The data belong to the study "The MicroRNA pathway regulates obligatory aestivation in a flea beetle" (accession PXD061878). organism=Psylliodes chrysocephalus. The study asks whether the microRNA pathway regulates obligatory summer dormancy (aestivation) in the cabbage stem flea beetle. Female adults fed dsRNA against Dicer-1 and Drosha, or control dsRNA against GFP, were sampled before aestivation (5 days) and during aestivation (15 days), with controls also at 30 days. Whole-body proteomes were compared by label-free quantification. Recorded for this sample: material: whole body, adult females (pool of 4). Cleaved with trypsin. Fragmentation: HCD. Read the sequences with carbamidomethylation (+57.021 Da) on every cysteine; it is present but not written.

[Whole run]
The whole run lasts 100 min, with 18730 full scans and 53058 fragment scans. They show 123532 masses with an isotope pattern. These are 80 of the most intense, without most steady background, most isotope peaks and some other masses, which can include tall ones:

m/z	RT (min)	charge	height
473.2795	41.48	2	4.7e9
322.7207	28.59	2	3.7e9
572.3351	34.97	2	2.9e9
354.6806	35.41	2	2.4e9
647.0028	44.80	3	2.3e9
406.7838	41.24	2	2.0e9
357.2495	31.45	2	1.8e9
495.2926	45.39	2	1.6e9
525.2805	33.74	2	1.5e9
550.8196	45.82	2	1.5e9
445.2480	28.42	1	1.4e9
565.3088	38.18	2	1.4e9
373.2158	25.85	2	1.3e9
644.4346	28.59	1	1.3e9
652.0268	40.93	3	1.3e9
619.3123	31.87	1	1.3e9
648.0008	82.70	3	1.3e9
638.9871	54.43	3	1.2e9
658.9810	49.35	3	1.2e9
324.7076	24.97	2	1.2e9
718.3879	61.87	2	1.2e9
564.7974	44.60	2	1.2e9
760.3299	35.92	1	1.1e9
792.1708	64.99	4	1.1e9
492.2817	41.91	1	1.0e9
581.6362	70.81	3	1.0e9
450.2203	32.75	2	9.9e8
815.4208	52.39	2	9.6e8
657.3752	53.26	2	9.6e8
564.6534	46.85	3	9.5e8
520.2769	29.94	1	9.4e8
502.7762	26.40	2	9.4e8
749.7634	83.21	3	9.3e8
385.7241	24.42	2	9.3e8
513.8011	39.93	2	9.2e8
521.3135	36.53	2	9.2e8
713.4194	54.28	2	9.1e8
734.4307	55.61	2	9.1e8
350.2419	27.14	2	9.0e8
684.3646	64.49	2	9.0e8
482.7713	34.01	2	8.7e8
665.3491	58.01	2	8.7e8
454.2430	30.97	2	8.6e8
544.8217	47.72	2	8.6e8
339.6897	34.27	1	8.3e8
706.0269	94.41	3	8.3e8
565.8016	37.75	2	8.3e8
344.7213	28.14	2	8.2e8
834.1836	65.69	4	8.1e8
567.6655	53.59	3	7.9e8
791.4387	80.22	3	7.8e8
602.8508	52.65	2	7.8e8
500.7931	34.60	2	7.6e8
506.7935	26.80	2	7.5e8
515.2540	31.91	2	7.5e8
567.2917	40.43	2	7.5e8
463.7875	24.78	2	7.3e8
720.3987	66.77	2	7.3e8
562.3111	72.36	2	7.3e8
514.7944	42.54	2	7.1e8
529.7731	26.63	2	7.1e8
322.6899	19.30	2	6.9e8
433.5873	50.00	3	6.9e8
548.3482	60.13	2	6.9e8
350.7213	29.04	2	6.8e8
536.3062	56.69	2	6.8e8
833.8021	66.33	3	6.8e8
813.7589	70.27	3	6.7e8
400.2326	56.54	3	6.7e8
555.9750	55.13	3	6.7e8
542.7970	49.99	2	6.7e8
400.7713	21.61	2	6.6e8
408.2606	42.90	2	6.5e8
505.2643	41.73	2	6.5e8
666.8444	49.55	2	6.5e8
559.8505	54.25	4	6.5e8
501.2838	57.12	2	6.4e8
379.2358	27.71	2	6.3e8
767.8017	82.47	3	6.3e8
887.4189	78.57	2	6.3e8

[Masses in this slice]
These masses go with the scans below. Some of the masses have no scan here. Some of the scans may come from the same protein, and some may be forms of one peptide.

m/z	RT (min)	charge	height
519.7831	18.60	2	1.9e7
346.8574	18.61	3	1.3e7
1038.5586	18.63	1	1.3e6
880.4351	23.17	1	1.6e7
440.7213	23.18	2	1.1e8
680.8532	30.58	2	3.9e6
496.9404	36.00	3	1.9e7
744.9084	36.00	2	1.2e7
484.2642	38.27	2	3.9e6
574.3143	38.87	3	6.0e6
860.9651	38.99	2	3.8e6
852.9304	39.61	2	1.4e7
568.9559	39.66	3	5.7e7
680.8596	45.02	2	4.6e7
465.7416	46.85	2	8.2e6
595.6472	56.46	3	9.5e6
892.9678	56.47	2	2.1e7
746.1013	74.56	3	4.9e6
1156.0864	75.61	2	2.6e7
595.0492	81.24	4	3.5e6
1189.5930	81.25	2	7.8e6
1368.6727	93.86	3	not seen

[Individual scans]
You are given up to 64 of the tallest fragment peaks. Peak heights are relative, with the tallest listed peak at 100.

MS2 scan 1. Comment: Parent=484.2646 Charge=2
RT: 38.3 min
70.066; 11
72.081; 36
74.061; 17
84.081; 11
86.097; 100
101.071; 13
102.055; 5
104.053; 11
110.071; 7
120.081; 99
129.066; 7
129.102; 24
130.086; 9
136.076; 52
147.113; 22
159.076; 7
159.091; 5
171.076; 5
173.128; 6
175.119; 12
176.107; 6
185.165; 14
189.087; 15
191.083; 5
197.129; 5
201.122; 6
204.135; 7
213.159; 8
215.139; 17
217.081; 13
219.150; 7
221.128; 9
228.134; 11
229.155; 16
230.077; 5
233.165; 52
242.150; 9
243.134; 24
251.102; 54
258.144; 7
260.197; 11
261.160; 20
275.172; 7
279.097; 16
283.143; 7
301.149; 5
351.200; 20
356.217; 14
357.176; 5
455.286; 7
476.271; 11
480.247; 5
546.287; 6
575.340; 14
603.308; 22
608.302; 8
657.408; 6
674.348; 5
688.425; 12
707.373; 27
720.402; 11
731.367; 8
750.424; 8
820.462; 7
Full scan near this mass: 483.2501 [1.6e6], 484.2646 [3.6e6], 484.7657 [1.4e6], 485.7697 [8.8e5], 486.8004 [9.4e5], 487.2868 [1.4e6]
Candidates, best first:
#1 FLVQEFGK | 0.99
Protein: Uncharacterized protein (PSYICH_LOCUS11121, A0A9P0D7J7)
Fragment ions: [(72.08, "Imm-V"), (84.08, "Imm-K-NH3"), (86.10, "Imm-L/I"), (101.07, "Imm-Q"), (102.06, "Imm-E"), (120.08, "Imm-F"), (129.10, "y1-H2O"), (130.09, "y1-NH3"), (147.11, "y1"), (185.17, "LV-CO internal"), (204.14, "y2"), (213.16, "LV internal"), (228.13, "VQ internal"), (233.17, "a2"), (261.16, "b2"), (351.20, "y3"), (357.18, "VQE internal"), (480.25, "y4"), (608.30, "y5"), (707.37, "y6"), (820.46, "y7")]

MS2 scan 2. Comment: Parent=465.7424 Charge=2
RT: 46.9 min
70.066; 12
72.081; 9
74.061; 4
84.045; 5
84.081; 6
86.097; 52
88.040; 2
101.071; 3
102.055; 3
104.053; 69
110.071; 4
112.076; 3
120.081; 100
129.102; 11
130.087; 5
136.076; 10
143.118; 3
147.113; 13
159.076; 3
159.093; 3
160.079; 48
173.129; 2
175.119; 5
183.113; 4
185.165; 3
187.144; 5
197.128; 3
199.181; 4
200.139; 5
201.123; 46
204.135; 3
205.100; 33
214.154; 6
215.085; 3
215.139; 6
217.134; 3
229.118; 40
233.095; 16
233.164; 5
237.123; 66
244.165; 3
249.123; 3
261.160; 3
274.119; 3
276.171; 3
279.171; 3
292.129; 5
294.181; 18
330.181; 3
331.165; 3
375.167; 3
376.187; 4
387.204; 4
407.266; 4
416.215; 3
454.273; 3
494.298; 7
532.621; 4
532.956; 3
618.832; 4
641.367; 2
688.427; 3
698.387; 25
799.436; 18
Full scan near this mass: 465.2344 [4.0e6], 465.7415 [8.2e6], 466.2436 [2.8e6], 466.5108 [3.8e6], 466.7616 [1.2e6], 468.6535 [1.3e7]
Candidates, best first:
#1 MTGFSIFK | 0.99
Protein: Uncharacterized protein (PSYICH_LOCUS11121, A0A9P0D7J7)
Fragment ions: [(74.06, "Imm-T"), (84.08, "Imm-K-NH3"), (86.10, "Imm-L/I"), (104.05, "Imm-M"), (120.08, "Imm-F"), (129.10, "y1-H2O"), (130.09, "y1-NH3"), (147.11, "y1"), (159.08, "TG internal"), (173.13, "SI-CO internal"), (183.11, "SI-H2O internal"), (201.12, "SI internal"), (205.10, "a2"), (215.09, "b2-H2O"), (233.10, "b2"), (233.16, "IF-CO internal"), (261.16, "IF internal"), (274.12, "GFS-H2O internal"), (276.17, "y2-H2O"), (292.13, "GFS internal"), (294.18, "y2"), (407.27, "y3"), (494.30, "y4"), (641.37, "y5"), (698.39, "y6"), (799.44, "y7")]

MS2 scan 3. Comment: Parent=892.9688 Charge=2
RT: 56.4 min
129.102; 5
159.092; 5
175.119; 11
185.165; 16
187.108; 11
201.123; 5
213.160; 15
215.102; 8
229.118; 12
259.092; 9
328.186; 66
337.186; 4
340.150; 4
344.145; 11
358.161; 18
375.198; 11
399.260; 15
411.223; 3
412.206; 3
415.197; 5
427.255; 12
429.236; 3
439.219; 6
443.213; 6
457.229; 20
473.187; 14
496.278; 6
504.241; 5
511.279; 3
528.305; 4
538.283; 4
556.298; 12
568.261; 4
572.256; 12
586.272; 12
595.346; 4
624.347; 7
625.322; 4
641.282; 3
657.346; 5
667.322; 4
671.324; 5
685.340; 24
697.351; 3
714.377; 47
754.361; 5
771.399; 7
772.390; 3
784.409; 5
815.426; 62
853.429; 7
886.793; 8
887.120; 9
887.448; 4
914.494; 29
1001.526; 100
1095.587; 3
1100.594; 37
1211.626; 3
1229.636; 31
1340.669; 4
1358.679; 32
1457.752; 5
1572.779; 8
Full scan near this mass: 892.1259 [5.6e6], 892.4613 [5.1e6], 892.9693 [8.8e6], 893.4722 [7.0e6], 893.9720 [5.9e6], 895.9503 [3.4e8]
Candidates, best first:
#1 VLDVEEVSVTPIEAER | 0.99
Protein: Proteasome subunit beta (PSYICH_LOCUS5564, A0A9P0CUK0)
Fragment ions: [(175.12, "y1"), (185.17, "a2"), (187.11, "VS internal"), (201.12, "VT internal"), (213.16, "b2"), (215.10, "DV internal"), (229.12, "LD internal"), (259.09, "EE internal"), (328.19, "b3"), (340.15, "VEE-H2O internal"), (344.15, "DVE internal"), (358.16, "VEE internal"), (375.20, "y3"), (399.26, "a4"), (411.22, "PIEA internal"), (427.26, "b4"), (443.21, "IEAE internal"), (457.23, "LDVE internal"), (473.19, "DVEE internal"), (504.24, "y4"), (528.31, "a5"), (538.28, "b5-H2O"), (556.30, "b5"), (657.35, "a6"), (671.32, "y12-NH3++"), (685.34, "b6"), (697.35, "y6-NH3"), (714.38, "y6"), (784.41, "b7"), (815.43, "y7"), (853.43, "b8-H2O"), (914.49, "y8"), (1001.53, "y9"), (1100.59, "y10"), (1211.63, "y11-H2O"), (1229.64, "y11"), (1340.67, "y12-H2O"), (1358.68, "y12"), (1457.75, "y13"), (1572.78, "y14")]

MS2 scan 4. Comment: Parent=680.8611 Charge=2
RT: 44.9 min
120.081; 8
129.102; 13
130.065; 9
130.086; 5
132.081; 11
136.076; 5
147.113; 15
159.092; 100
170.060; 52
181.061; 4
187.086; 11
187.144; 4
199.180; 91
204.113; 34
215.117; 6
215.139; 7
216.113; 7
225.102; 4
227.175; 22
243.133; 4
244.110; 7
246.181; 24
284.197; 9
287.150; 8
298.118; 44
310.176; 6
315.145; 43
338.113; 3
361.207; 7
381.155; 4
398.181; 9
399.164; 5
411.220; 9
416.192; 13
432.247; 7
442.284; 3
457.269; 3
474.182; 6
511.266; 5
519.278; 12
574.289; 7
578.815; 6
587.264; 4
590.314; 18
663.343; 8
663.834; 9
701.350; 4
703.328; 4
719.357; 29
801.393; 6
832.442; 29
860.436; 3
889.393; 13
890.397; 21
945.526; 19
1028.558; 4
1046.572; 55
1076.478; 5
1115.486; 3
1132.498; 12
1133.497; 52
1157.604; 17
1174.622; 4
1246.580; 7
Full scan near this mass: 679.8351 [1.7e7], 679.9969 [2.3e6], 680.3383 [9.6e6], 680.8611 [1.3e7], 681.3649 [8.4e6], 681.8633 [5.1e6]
Candidates, best first:
#1 WQTLIEASADVK | 0.99
Protein: Small ribosomal subunit protein eS1 (PSYICH_LOCUS12057, A0A9P0D2A2)
Fragment ions: [(129.10, "y1-H2O"), (130.09, "y1-NH3"), (147.11, "y1"), (159.09, "Imm-W"), (187.14, "TL-CO internal"), (215.14, "TL internal"), (243.13, "IE internal"), (246.18, "y2"), (287.15, "a2"), (298.12, "b2-NH3"), (315.15, "b2"), (361.21, "y3"), (398.18, "b3-H2O"), (399.16, "b3-NH3"), (416.19, "b3"), (432.25, "y4"), (457.27, "TLIE internal"), (511.27, "b4-H2O"), (519.28, "y5"), (578.82, "y11-H2O++"), (590.31, "y6"), (701.35, "y7-H2O"), (719.36, "y7"), (832.44, "y8"), (945.53, "y9"), (1028.56, "y10-H2O"), (1046.57, "y10"), (1157.60, "y11-NH3"), (1174.62, "y11")]
Apparently also in the isolation window: IIGWGEEYTYK (2+, m/z 679.83): b2 227.18, b3 284.20, y2 310.18, y4 574.29, y5 703.33, y7 889.39, y9 1132.50

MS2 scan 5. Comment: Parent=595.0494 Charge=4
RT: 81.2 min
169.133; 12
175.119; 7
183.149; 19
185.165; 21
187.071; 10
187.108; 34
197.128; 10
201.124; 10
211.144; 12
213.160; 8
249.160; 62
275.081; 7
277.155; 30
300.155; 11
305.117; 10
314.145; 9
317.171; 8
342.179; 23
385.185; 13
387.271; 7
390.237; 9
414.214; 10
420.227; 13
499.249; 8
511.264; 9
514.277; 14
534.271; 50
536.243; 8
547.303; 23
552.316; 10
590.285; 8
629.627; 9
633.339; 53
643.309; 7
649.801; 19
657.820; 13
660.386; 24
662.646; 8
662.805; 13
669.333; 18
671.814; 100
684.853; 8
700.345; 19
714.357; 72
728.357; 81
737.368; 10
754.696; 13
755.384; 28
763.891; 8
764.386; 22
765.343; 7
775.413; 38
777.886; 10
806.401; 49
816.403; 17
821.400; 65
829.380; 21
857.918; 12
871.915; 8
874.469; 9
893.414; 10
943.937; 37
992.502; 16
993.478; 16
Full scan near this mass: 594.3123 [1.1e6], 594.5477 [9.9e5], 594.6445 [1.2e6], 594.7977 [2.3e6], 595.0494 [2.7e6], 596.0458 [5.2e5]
Candidates, best first:
#1 DAIAAGIFNDLGSGSNVDICVIR | 0.90
Protein: Proteasome subunit beta (PSYICH_LOCUS5564, A0A9P0CUK0)
Fragment ions: [(175.12, "y1"), (187.07, "b2"), (300.16, "b3"), (387.27, "y3"), (499.25, "b6"), (547.30, "y4"), (660.39, "y5"), (775.41, "y6")]

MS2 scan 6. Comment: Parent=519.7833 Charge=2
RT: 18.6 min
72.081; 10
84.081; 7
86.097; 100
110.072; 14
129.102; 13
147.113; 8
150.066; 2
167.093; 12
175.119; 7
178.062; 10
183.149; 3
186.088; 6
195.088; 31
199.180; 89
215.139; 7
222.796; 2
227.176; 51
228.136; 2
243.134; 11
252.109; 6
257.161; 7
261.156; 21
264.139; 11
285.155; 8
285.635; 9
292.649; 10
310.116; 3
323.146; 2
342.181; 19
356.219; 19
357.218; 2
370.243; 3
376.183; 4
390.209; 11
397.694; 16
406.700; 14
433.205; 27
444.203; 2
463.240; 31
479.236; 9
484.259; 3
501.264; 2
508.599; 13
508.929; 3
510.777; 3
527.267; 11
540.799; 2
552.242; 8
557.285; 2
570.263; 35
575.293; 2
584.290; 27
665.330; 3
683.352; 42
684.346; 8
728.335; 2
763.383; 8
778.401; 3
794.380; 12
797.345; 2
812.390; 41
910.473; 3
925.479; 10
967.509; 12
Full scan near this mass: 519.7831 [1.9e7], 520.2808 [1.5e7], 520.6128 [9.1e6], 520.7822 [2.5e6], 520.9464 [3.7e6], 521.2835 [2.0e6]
Candidates, best first:
#1 LLELHGDGGK | 0.99
Protein: Small ribosomal subunit protein eS1 (PSYICH_LOCUS12057, A0A9P0D2A2)
Fragment ions: [(84.08, "Imm-K-NH3"), (86.10, "Imm-L/I"), (110.07, "Imm-H"), (129.10, "y1-H2O"), (147.11, "y1"), (167.09, "HG-CO internal"), (195.09, "HG internal"), (199.18, "a2"), (215.14, "LE-CO internal"), (227.18, "b2"), (243.13, "LE internal"), (261.16, "y3"), (285.64, "y6++"), (310.12, "HGD internal"), (342.18, "y7++"), (356.22, "b3"), (376.18, "y4"), (397.69, "y8-H2O++"), (406.70, "y8++"), (433.21, "y5"), (463.24, "y9++"), (510.78, "precursor-H2O++"), (570.26, "y6"), (665.33, "y7-H2O"), (683.35, "y7"), (794.38, "y8-H2O"), (812.39, "y8"), (925.48, "y9")]

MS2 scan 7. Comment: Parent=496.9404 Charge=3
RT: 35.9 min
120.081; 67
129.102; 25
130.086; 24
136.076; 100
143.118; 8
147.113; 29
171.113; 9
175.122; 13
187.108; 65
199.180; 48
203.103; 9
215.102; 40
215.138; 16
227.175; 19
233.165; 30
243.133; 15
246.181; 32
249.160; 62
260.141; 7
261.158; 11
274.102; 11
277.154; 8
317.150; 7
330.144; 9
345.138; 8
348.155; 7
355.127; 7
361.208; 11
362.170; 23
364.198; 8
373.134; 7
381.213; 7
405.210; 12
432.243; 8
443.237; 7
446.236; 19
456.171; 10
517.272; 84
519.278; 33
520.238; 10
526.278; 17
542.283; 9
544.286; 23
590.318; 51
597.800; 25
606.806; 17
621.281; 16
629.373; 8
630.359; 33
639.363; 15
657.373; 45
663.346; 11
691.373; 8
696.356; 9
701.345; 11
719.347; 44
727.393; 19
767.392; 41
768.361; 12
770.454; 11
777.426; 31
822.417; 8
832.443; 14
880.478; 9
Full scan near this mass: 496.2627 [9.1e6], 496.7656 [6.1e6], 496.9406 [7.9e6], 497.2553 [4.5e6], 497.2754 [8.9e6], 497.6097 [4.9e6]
Against scan 4, the neutral mass is about 128.09 Da heavier. The peaks in common include scan 4's y1, y2, y3, y4, y5, y6, y7 and y8. Shifted by that mass: scan 4's b2 to 443.24 (b3 here), b3 to 544.29 (b4 here).
Candidates, best first:
#1 KWQTLIEASADVK | 0.99
Protein: Small ribosomal subunit protein eS1 (PSYICH_LOCUS12057, A0A9P0D2A2)
Fragment ions: [(129.10, "y1-H2O"), (130.09, "y1-NH3"), (147.11, "y1"), (246.18, "y2"), (260.14, "y5++"), (274.10, "SAD internal"), (345.14, "ASAD internal"), (361.21, "y3"), (432.24, "y4"), (443.24, "b3"), (519.28, "y5"), (526.28, "b4-H2O"), (544.29, "b4"), (590.32, "y6"), (629.37, "a5"), (639.36, "b5-H2O"), (657.37, "b5"), (663.35, "b12-NH3++"), (701.35, "y7-H2O"), (719.35, "y7"), (770.45, "b6"), (832.44, "y8")]
Apparently also in the isolation window: DVFIAAAER (2+, m/z 496.26): b2 215.10, b3 362.17, y4 446.24, y5 517.27, y6 630.36, y7 777.43

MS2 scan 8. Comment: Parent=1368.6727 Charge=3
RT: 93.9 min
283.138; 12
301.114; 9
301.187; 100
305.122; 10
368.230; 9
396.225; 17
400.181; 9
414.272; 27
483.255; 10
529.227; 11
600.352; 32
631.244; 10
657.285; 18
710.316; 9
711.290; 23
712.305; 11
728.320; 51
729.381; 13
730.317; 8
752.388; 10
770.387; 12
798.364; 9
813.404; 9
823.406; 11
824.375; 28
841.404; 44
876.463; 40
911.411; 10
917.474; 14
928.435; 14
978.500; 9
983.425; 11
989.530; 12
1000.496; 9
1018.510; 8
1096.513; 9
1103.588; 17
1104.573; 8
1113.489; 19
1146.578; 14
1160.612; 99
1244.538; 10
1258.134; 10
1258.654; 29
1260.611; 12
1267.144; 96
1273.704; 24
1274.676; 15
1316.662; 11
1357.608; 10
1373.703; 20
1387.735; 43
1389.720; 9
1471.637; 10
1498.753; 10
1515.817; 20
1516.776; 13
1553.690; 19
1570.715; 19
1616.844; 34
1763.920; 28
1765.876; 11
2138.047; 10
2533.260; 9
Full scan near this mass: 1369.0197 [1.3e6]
Candidates, best first:
#1 ADNVEQAISWNNEVPQGLSSSLFTQNIGNIFEWIGPK picked at isotope +1 | 0.95
Protein: aldehyde dehydrogenase (NAD(+)) (PSYICH_LOCUS6667, A0A9P0CUI6)
Fragment ions: [(283.14, "PQG internal"), (301.11, "b3"), (301.19, "y3"), (396.23, "PQGL internal"), (400.18, "b4"), (414.27, "y4"), (483.26, "PQGLS internal"), (529.23, "b5"), (600.35, "y5"), (657.29, "b6"), (710.32, "b7-H2O"), (711.29, "b7-NH3"), (728.32, "b7"), (813.40, "a8"), (823.41, "b8-H2O"), (824.38, "b8-NH3"), (841.40, "b8"), (876.46, "y7"), (911.41, "b9-NH3"), (928.44, "b9"), (1096.51, "b10-H2O"), (1103.59, "y9"), (1160.61, "y10"), (1258.13, "y23-H2O++"), (1258.65, "y23-NH3++"), (1267.14, "y23++"), (1273.70, "y11"), (1387.74, "y12"), (1471.64, "b13"), (1498.75, "y13-NH3"), (1515.82, "y13"), (1553.69, "b14-NH3"), (1570.72, "b14"), (1616.84, "y14"), (1763.92, "y15")]

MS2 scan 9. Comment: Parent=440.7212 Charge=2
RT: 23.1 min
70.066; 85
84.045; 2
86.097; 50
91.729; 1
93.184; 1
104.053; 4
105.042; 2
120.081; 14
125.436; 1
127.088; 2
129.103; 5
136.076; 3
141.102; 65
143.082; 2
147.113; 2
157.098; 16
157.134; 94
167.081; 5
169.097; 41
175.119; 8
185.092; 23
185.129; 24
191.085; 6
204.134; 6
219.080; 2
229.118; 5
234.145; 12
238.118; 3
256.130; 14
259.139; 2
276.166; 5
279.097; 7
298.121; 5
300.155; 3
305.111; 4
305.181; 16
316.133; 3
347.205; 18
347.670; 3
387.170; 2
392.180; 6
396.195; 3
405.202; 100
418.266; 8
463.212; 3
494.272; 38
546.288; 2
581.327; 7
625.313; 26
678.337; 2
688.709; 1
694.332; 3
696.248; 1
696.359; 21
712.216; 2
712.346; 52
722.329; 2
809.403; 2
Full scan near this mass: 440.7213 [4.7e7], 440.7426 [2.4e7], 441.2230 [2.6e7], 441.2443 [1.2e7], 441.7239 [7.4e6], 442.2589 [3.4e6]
Candidates, best first:
#1 APSMFATR | 0.99
Protein: Small ribosomal subunit protein eS1 (PSYICH_LOCUS12057, A0A9P0D2A2)
Fragment ions: [(70.07, "Imm-P"), (104.05, "Imm-M"), (120.08, "Imm-F"), (141.10, "a2"), (157.10, "PS-CO internal"), (167.08, "PS-H2O internal"), (169.10, "b2"), (175.12, "y1"), (185.09, "PS internal"), (191.09, "SM-CO internal"), (219.08, "SM internal"), (238.12, "b3-H2O"), (256.13, "b3"), (259.14, "y2-NH3"), (276.17, "y2"), (298.12, "PSM-H2O internal"), (316.13, "PSM internal"), (347.21, "y3"), (347.67, "y6-H2O++"), (387.17, "b4"), (396.20, "y7-H2O++"), (405.20, "y7++"), (494.27, "y4"), (625.31, "y5"), (694.33, "y6-H2O"), (712.35, "y6"), (809.40, "y7")]

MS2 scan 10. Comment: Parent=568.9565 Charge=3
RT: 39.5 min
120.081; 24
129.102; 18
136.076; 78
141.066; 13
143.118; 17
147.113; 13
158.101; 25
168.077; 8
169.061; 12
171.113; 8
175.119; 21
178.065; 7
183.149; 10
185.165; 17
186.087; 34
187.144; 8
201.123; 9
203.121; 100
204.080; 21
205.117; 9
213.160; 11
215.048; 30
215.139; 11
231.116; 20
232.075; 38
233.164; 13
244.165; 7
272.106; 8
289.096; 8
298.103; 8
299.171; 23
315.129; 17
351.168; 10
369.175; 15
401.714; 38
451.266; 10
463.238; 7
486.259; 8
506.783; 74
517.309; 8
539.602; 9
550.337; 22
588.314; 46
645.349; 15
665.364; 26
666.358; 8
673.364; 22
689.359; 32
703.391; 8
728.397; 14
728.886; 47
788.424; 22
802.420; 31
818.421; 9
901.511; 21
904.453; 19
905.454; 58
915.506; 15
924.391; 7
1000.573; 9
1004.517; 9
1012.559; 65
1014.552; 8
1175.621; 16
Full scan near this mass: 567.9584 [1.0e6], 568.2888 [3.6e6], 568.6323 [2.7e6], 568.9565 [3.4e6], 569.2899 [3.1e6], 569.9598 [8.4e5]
Candidates, best first:
#1 ACQGIYPLHDVYIR | 0.99
Protein: Small ribosomal subunit protein eS1 (PSYICH_LOCUS12057, A0A9P0D2A2)
Fragment ions: [(136.08, "Imm-Y"), (143.12, "GI-CO internal"), (171.11, "GI internal"), (175.12, "y1"), (186.09, "QG internal"), (204.08, "a2"), (232.08, "b2"), (289.10, "CQ internal"), (299.17, "QGI internal"), (401.71, "y6++"), (451.27, "y3"), (506.78, "y8++"), (550.34, "y4"), (588.31, "y9++"), (665.36, "y5"), (673.36, "y11++"), (728.40, "y12-H2O++"), (728.89, "y12-NH3++"), (802.42, "y6"), (915.51, "y7"), (1012.56, "y8"), (1175.62, "y9")]

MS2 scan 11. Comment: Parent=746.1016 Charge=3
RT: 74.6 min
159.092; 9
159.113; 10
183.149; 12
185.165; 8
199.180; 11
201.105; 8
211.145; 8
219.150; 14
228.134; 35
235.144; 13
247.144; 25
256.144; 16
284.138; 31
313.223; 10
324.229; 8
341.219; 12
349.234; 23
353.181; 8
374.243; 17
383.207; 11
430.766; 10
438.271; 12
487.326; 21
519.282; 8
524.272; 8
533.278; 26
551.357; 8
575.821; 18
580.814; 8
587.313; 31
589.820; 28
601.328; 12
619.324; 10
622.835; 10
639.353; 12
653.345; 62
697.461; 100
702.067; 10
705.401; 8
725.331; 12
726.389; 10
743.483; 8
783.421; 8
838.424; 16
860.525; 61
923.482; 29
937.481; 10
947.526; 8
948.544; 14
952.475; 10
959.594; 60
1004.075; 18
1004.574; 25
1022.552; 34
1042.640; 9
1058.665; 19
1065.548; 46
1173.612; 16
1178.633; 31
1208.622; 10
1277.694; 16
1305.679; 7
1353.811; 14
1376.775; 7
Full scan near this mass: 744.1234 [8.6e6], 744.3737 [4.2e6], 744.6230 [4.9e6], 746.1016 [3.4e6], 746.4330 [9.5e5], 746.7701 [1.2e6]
Candidates, best first:
#1 GGLITFHGPGQLVVYPILNLK | 0.99
Protein: Octanoyl-[acyl-carrier-protein]:protein N-octanoyltransferase LIPT2, mitochondrial (PSYICH_LOCUS10323, A0A9P0D309)
Fragment ions: [(183.15, "PI-CO internal"), (211.15, "PI internal"), (228.13, "b3"), (313.22, "a4"), (324.23, "PIL internal"), (341.22, "b4"), (349.23, "y6++"), (374.24, "y3"), (383.21, "b8-H2O++"), (430.77, "y7++"), (438.27, "PILN internal"), (487.33, "y4"), (524.27, "b11-H2O++"), (533.28, "b11++"), (551.36, "PILNL internal"), (580.81, "b12-H2O++"), (589.82, "b12++"), (639.35, "b13++"), (697.46, "y6"), (726.39, "b7"), (783.42, "b8"), (860.53, "y7"), (937.48, "b10"), (948.54, "y17++"), (959.59, "y8"), (1058.67, "y9"), (1065.55, "b11"), (1178.63, "b12"), (1277.69, "b13"), (1376.78, "b14")]

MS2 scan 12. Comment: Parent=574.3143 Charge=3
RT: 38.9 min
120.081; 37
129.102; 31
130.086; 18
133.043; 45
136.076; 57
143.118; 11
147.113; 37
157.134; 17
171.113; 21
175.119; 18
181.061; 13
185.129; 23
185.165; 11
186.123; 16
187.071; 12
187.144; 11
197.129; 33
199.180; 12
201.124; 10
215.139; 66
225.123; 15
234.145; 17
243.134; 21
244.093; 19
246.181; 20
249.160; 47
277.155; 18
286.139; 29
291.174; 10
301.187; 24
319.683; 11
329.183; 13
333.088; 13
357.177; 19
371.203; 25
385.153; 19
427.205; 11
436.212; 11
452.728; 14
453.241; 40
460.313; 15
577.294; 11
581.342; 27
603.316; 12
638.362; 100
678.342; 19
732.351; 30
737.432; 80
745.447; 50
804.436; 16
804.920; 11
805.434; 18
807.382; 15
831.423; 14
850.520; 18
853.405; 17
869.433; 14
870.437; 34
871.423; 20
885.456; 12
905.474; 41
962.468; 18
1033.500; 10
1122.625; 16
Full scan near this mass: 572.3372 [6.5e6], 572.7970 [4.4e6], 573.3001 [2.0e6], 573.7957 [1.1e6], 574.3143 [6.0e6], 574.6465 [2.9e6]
Candidates, best first:
#1 IGDALEGNTLVGPLHSK | 0.99
Protein: aldehyde dehydrogenase (NAD(+)) (PSYICH_LOCUS6667, A0A9P0CUI6)
Fragment ions: [(129.10, "y1-H2O"), (130.09, "y1-NH3"), (143.12, "a2"), (147.11, "y1"), (171.11, "b2"), (234.15, "y2"), (244.09, "GDA internal"), (286.14, "b3"), (291.17, "y5++"), (319.68, "y6++"), (329.18, "a4"), (357.18, "b4"), (371.20, "y3"), (581.34, "y5"), (638.36, "y6"), (737.43, "y7"), (850.52, "y8"), (853.41, "b9-H2O"), (871.42, "b9"), (1122.63, "y11")]

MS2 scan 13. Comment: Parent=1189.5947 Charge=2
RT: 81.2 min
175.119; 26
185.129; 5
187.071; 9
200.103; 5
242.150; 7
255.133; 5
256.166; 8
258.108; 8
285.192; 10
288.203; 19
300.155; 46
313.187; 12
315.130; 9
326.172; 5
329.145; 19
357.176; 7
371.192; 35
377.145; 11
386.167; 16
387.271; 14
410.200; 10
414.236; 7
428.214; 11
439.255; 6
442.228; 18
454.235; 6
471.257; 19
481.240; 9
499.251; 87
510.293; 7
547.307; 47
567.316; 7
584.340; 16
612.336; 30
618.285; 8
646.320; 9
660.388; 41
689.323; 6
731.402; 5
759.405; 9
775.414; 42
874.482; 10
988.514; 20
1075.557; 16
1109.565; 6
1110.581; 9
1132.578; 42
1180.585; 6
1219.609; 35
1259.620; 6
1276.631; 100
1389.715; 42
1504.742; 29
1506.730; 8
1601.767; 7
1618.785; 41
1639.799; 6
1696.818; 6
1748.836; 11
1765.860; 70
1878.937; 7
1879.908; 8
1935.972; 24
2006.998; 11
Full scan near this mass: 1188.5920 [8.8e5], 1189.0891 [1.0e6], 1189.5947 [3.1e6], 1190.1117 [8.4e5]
Candidates, best first:
#1 DAIAAGIFNDLGSGSNVDICVIR picked at isotope +1 | 0.99
Protein: Proteasome subunit beta (PSYICH_LOCUS5564, A0A9P0CUK0)
Fragment ions: [(175.12, "y1"), (185.13, "AI internal"), (187.07, "b2"), (200.10, "AAG internal"), (242.15, "AGI internal"), (256.17, "AIA internal"), (288.20, "y2"), (300.16, "b3"), (313.19, "IAAG internal"), (329.15, "NVD internal"), (371.19, "b4"), (377.15, "FND internal"), (387.27, "y3"), (414.24, "a5"), (442.23, "b5"), (471.26, "a6"), (481.24, "b6-H2O"), (499.25, "b6"), (547.31, "y4"), (584.34, "a7"), (612.34, "b7"), (660.39, "y5"), (759.41, "b8"), (775.41, "y6"), (874.48, "y7"), (1075.56, "y9"), (1132.58, "y10"), (1180.59, "precursor-NH3++"), (1219.61, "y11"), (1276.63, "y12"), (1389.72, "y13"), (1504.74, "y14"), (1601.77, "y15-NH3"), (1618.79, "y15"), (1748.84, "y16-NH3"), (1765.86, "y16"), (1878.94, "y17"), (1935.97, "y18"), (2007.00, "y19")]

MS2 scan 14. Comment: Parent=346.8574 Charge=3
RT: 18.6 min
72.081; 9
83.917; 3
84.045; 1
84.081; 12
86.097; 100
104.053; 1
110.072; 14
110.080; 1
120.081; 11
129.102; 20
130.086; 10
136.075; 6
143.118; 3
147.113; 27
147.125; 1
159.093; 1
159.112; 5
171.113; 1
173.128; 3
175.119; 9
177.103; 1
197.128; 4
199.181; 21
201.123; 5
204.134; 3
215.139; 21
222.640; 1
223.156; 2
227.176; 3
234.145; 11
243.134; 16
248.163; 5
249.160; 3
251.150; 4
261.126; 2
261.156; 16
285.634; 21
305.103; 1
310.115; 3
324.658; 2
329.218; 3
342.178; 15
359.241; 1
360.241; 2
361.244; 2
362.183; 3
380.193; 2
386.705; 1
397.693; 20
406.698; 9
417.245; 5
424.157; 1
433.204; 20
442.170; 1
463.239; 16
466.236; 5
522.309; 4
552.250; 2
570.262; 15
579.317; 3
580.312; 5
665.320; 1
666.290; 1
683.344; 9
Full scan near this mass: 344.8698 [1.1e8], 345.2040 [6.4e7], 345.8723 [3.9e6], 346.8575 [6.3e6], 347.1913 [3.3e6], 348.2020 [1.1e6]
Same neutral mass as scan 6, at another charge and at about the same time. Shared peaks include that scan's y3, y5, y6, y6++, y7, y7++, y8++ and y9++.
Candidates, best first:
#1 LLELHGDGGK | 0.99
Protein: Small ribosomal subunit protein eS1 (PSYICH_LOCUS12057, A0A9P0D2A2)
Fragment ions: [(84.05, "Imm-E-H2O"), (84.08, "Imm-K-NH3"), (86.10, "Imm-L/I"), (110.07, "Imm-H"), (129.10, "y1-H2O"), (130.09, "y1-NH3"), (147.11, "y1"), (199.18, "a2"), (204.13, "y2"), (215.14, "LE-CO internal"), (223.16, "LH-CO internal"), (227.18, "b2"), (243.13, "LE internal"), (251.15, "LH internal"), (261.16, "y3"), (285.63, "y6++"), (310.12, "HGD internal"), (342.18, "y7++"), (362.18, "ELH-H2O internal"), (380.19, "ELH internal"), (397.69, "y8-H2O++"), (406.70, "y8++"), (433.20, "y5"), (463.24, "y9++"), (552.25, "y6-H2O"), (570.26, "y6"), (683.34, "y7")]

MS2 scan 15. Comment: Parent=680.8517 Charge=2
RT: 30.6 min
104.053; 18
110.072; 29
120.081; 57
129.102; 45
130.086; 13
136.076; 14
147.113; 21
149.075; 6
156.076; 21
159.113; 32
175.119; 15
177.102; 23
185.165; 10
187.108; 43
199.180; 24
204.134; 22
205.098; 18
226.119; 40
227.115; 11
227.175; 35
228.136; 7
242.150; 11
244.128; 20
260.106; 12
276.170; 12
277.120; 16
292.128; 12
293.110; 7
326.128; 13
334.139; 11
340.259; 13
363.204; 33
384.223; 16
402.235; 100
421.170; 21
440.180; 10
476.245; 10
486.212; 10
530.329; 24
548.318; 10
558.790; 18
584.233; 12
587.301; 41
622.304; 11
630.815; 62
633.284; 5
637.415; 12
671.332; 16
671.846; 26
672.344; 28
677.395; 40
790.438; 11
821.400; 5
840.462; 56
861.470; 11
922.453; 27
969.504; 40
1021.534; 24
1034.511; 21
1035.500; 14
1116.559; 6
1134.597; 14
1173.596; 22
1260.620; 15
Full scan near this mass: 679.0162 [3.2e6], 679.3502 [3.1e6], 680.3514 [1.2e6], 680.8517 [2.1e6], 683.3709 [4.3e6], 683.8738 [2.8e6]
Candidates, best first:
#1 VSGFEYFKPTGK picked at isotope +1 | 0.90
Protein: NADH dehydrogenase [ubiquinone] 1 beta subcomplex subunit 4 (PSYICH_LOCUS10066, A0A9P0CWG0)
Fragment ions: [(120.08, "Imm-F"), (129.10, "y1-H2O"), (130.09, "y1-NH3"), (136.08, "Imm-Y"), (147.11, "y1"), (159.11, "a2"), (177.10, "GF-CO internal"), (187.11, "b2"), (204.13, "y2"), (205.10, "GF internal"), (226.12, "b3-H2O"), (244.13, "b3"), (276.17, "FK internal"), (277.12, "FE internal"), (292.13, "SGF internal"), (334.14, "GFE internal"), (384.22, "y4-H2O"), (402.24, "y4"), (421.17, "SGFE internal"), (440.18, "FEY internal"), (530.33, "y5"), (558.79, "y9++"), (587.30, "y10++"), (622.30, "y11-NH3++"), (630.82, "y11++"), (677.40, "y6"), (840.46, "y7"), (969.50, "y8"), (1173.60, "y10"), (1260.62, "y11")]

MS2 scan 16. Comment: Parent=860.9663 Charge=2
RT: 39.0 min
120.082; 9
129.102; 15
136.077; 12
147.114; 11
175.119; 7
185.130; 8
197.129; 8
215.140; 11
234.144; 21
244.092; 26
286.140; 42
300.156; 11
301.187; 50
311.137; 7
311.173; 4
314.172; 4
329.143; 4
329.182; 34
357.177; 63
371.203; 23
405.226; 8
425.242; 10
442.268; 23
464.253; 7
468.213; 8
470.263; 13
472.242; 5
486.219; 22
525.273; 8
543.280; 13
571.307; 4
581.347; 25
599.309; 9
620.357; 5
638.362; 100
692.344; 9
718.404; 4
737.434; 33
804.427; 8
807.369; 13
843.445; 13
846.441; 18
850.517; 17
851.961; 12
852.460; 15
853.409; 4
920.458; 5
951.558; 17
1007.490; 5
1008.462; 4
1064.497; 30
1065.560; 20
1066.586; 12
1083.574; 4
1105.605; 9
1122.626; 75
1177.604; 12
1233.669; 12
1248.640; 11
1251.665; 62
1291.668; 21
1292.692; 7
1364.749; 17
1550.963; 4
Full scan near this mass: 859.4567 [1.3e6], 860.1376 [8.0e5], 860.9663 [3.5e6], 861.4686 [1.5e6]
The same neutral mass as scan 12, at another charge and at about the same time. Shared peaks include that scan's y1, y2, y3, y5, y6, y7, y8 and y11.
Candidates, best first:
#1 IGDALEGNTLVGPLHSK | 0.99
Protein: aldehyde dehydrogenase (NAD(+)) (PSYICH_LOCUS6667, A0A9P0CUI6)
Fragment ions: [(129.10, "y1-H2O"), (147.11, "y1"), (185.13, "AL internal"), (197.13, "TL-H2O internal"), (215.14, "TL internal"), (234.14, "y2"), (244.09, "GDA internal"), (286.14, "b3"), (300.16, "DAL internal"), (314.17, "ALE internal"), (329.18, "a4"), (357.18, "b4"), (371.20, "y3"), (405.23, "GPLH internal"), (442.27, "a5"), (470.26, "b5"), (571.31, "a6"), (581.35, "y5"), (599.31, "b6"), (620.36, "y6-H2O"), (638.36, "y6"), (718.40, "y14++"), (737.43, "y7"), (804.43, "y16++"), (850.52, "y8"), (851.96, "precursor-H2O++"), (852.46, "precursor-NH3++"), (853.41, "b9-H2O"), (951.56, "y9"), (1065.56, "b11-H2O"), (1083.57, "b11"), (1105.61, "y11-NH3"), (1122.63, "y11"), (1233.67, "y12-H2O"), (1251.67, "y12"), (1364.75, "y13")]

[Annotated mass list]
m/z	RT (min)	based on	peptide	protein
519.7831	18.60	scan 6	LLELHGDGGK	Small ribosomal subunit protein eS1 (A0A9P0D2A2)
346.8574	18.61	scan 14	LLELHGDGGK	Small ribosomal subunit protein eS1 (A0A9P0D2A2)
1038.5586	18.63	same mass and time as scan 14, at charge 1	LLELHGDGGK	Small ribosomal subunit protein eS1 (A0A9P0D2A2)
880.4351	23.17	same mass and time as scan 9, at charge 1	APSMFATR	Small ribosomal subunit protein eS1 (A0A9P0D2A2)
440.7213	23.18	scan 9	APSMFATR	Small ribosomal subunit protein eS1 (A0A9P0D2A2)
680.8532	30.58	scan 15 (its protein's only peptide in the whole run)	VSGFEYFKPTGK picked at isotope +1	NADH dehydrogenase [ubiquinone] 1 beta subcomplex subunit 4 (A0A9P0CWG0) (rests on one peptide)
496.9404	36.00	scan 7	KWQTLIEASADVK	Small ribosomal subunit protein eS1 (A0A9P0D2A2)
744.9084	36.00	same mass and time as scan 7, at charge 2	KWQTLIEASADVK	Small ribosomal subunit protein eS1 (A0A9P0D2A2)
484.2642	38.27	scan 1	FLVQEFGK	Uncharacterized protein (A0A9P0D7J7)
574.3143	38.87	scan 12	IGDALEGNTLVGPLHSK	aldehyde dehydrogenase (NAD(+)) (A0A9P0CUI6)
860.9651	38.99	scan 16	IGDALEGNTLVGPLHSK	aldehyde dehydrogenase (NAD(+)) (A0A9P0CUI6)
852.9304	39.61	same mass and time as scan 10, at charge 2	ACQGIYPLHDVYIR	Small ribosomal subunit protein eS1 (A0A9P0D2A2)
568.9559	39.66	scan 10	ACQGIYPLHDVYIR	Small ribosomal subunit protein eS1 (A0A9P0D2A2)
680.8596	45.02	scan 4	WQTLIEASADVK	Small ribosomal subunit protein eS1 (A0A9P0D2A2)
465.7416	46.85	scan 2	MTGFSIFK	Uncharacterized protein (A0A9P0D7J7)
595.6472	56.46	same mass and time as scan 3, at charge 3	VLDVEEVSVTPIEAER	Proteasome subunit beta (A0A9P0CUK0)
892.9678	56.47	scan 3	VLDVEEVSVTPIEAER	Proteasome subunit beta (A0A9P0CUK0)
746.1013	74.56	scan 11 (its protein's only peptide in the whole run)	GGLITFHGPGQLVVYPILNLK	Octanoyl-[acyl-carrier-protein]:protein N-octanoyltransferase LIPT2, mitochondrial (A0A9P0D309) (rests on one peptide)
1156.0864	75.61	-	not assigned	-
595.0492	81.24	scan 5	DAIAAGIFNDLGSGSNVDICVIR	Proteasome subunit beta (A0A9P0CUK0)
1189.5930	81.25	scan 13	DAIAAGIFNDLGSGSNVDICVIR picked at isotope +1	Proteasome subunit beta (A0A9P0CUK0)
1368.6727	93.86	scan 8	ADNVEQAISWNNEVPQGLSSSLFTQNIGNIFEWIGPK picked at isotope +1	aldehyde dehydrogenase (NAD(+)) (A0A9P0CUI6)

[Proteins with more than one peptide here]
- Scans 1 and 2: 2 peptides of Uncharacterized protein (PSYICH_LOCUS11121, A0A9P0D7J7). These scans cover residues 21-28 and 134-141 of its 1061 residues.
- Scans 3, 5 and 13: 2 peptides of Proteasome subunit beta (PSYICH_LOCUS5564, A0A9P0CUK0). These scans cover residues 196-218 and 255-270 of its 274 residues.
- Scans 4, 6, 7, 9, 10 and 14: 5 peptides of Small ribosomal subunit protein eS1 (PSYICH_LOCUS12057, A0A9P0D2A2). These scans cover residues 35-42, 119-131, 203-216 and 231-240 of its 268 residues.
- Scans 8, 12 and 16: 2 peptides of aldehyde dehydrogenase (NAD(+)) (PSYICH_LOCUS6667, A0A9P0CUI6). These scans cover residues 361-377 and 440-476 of its 541 residues.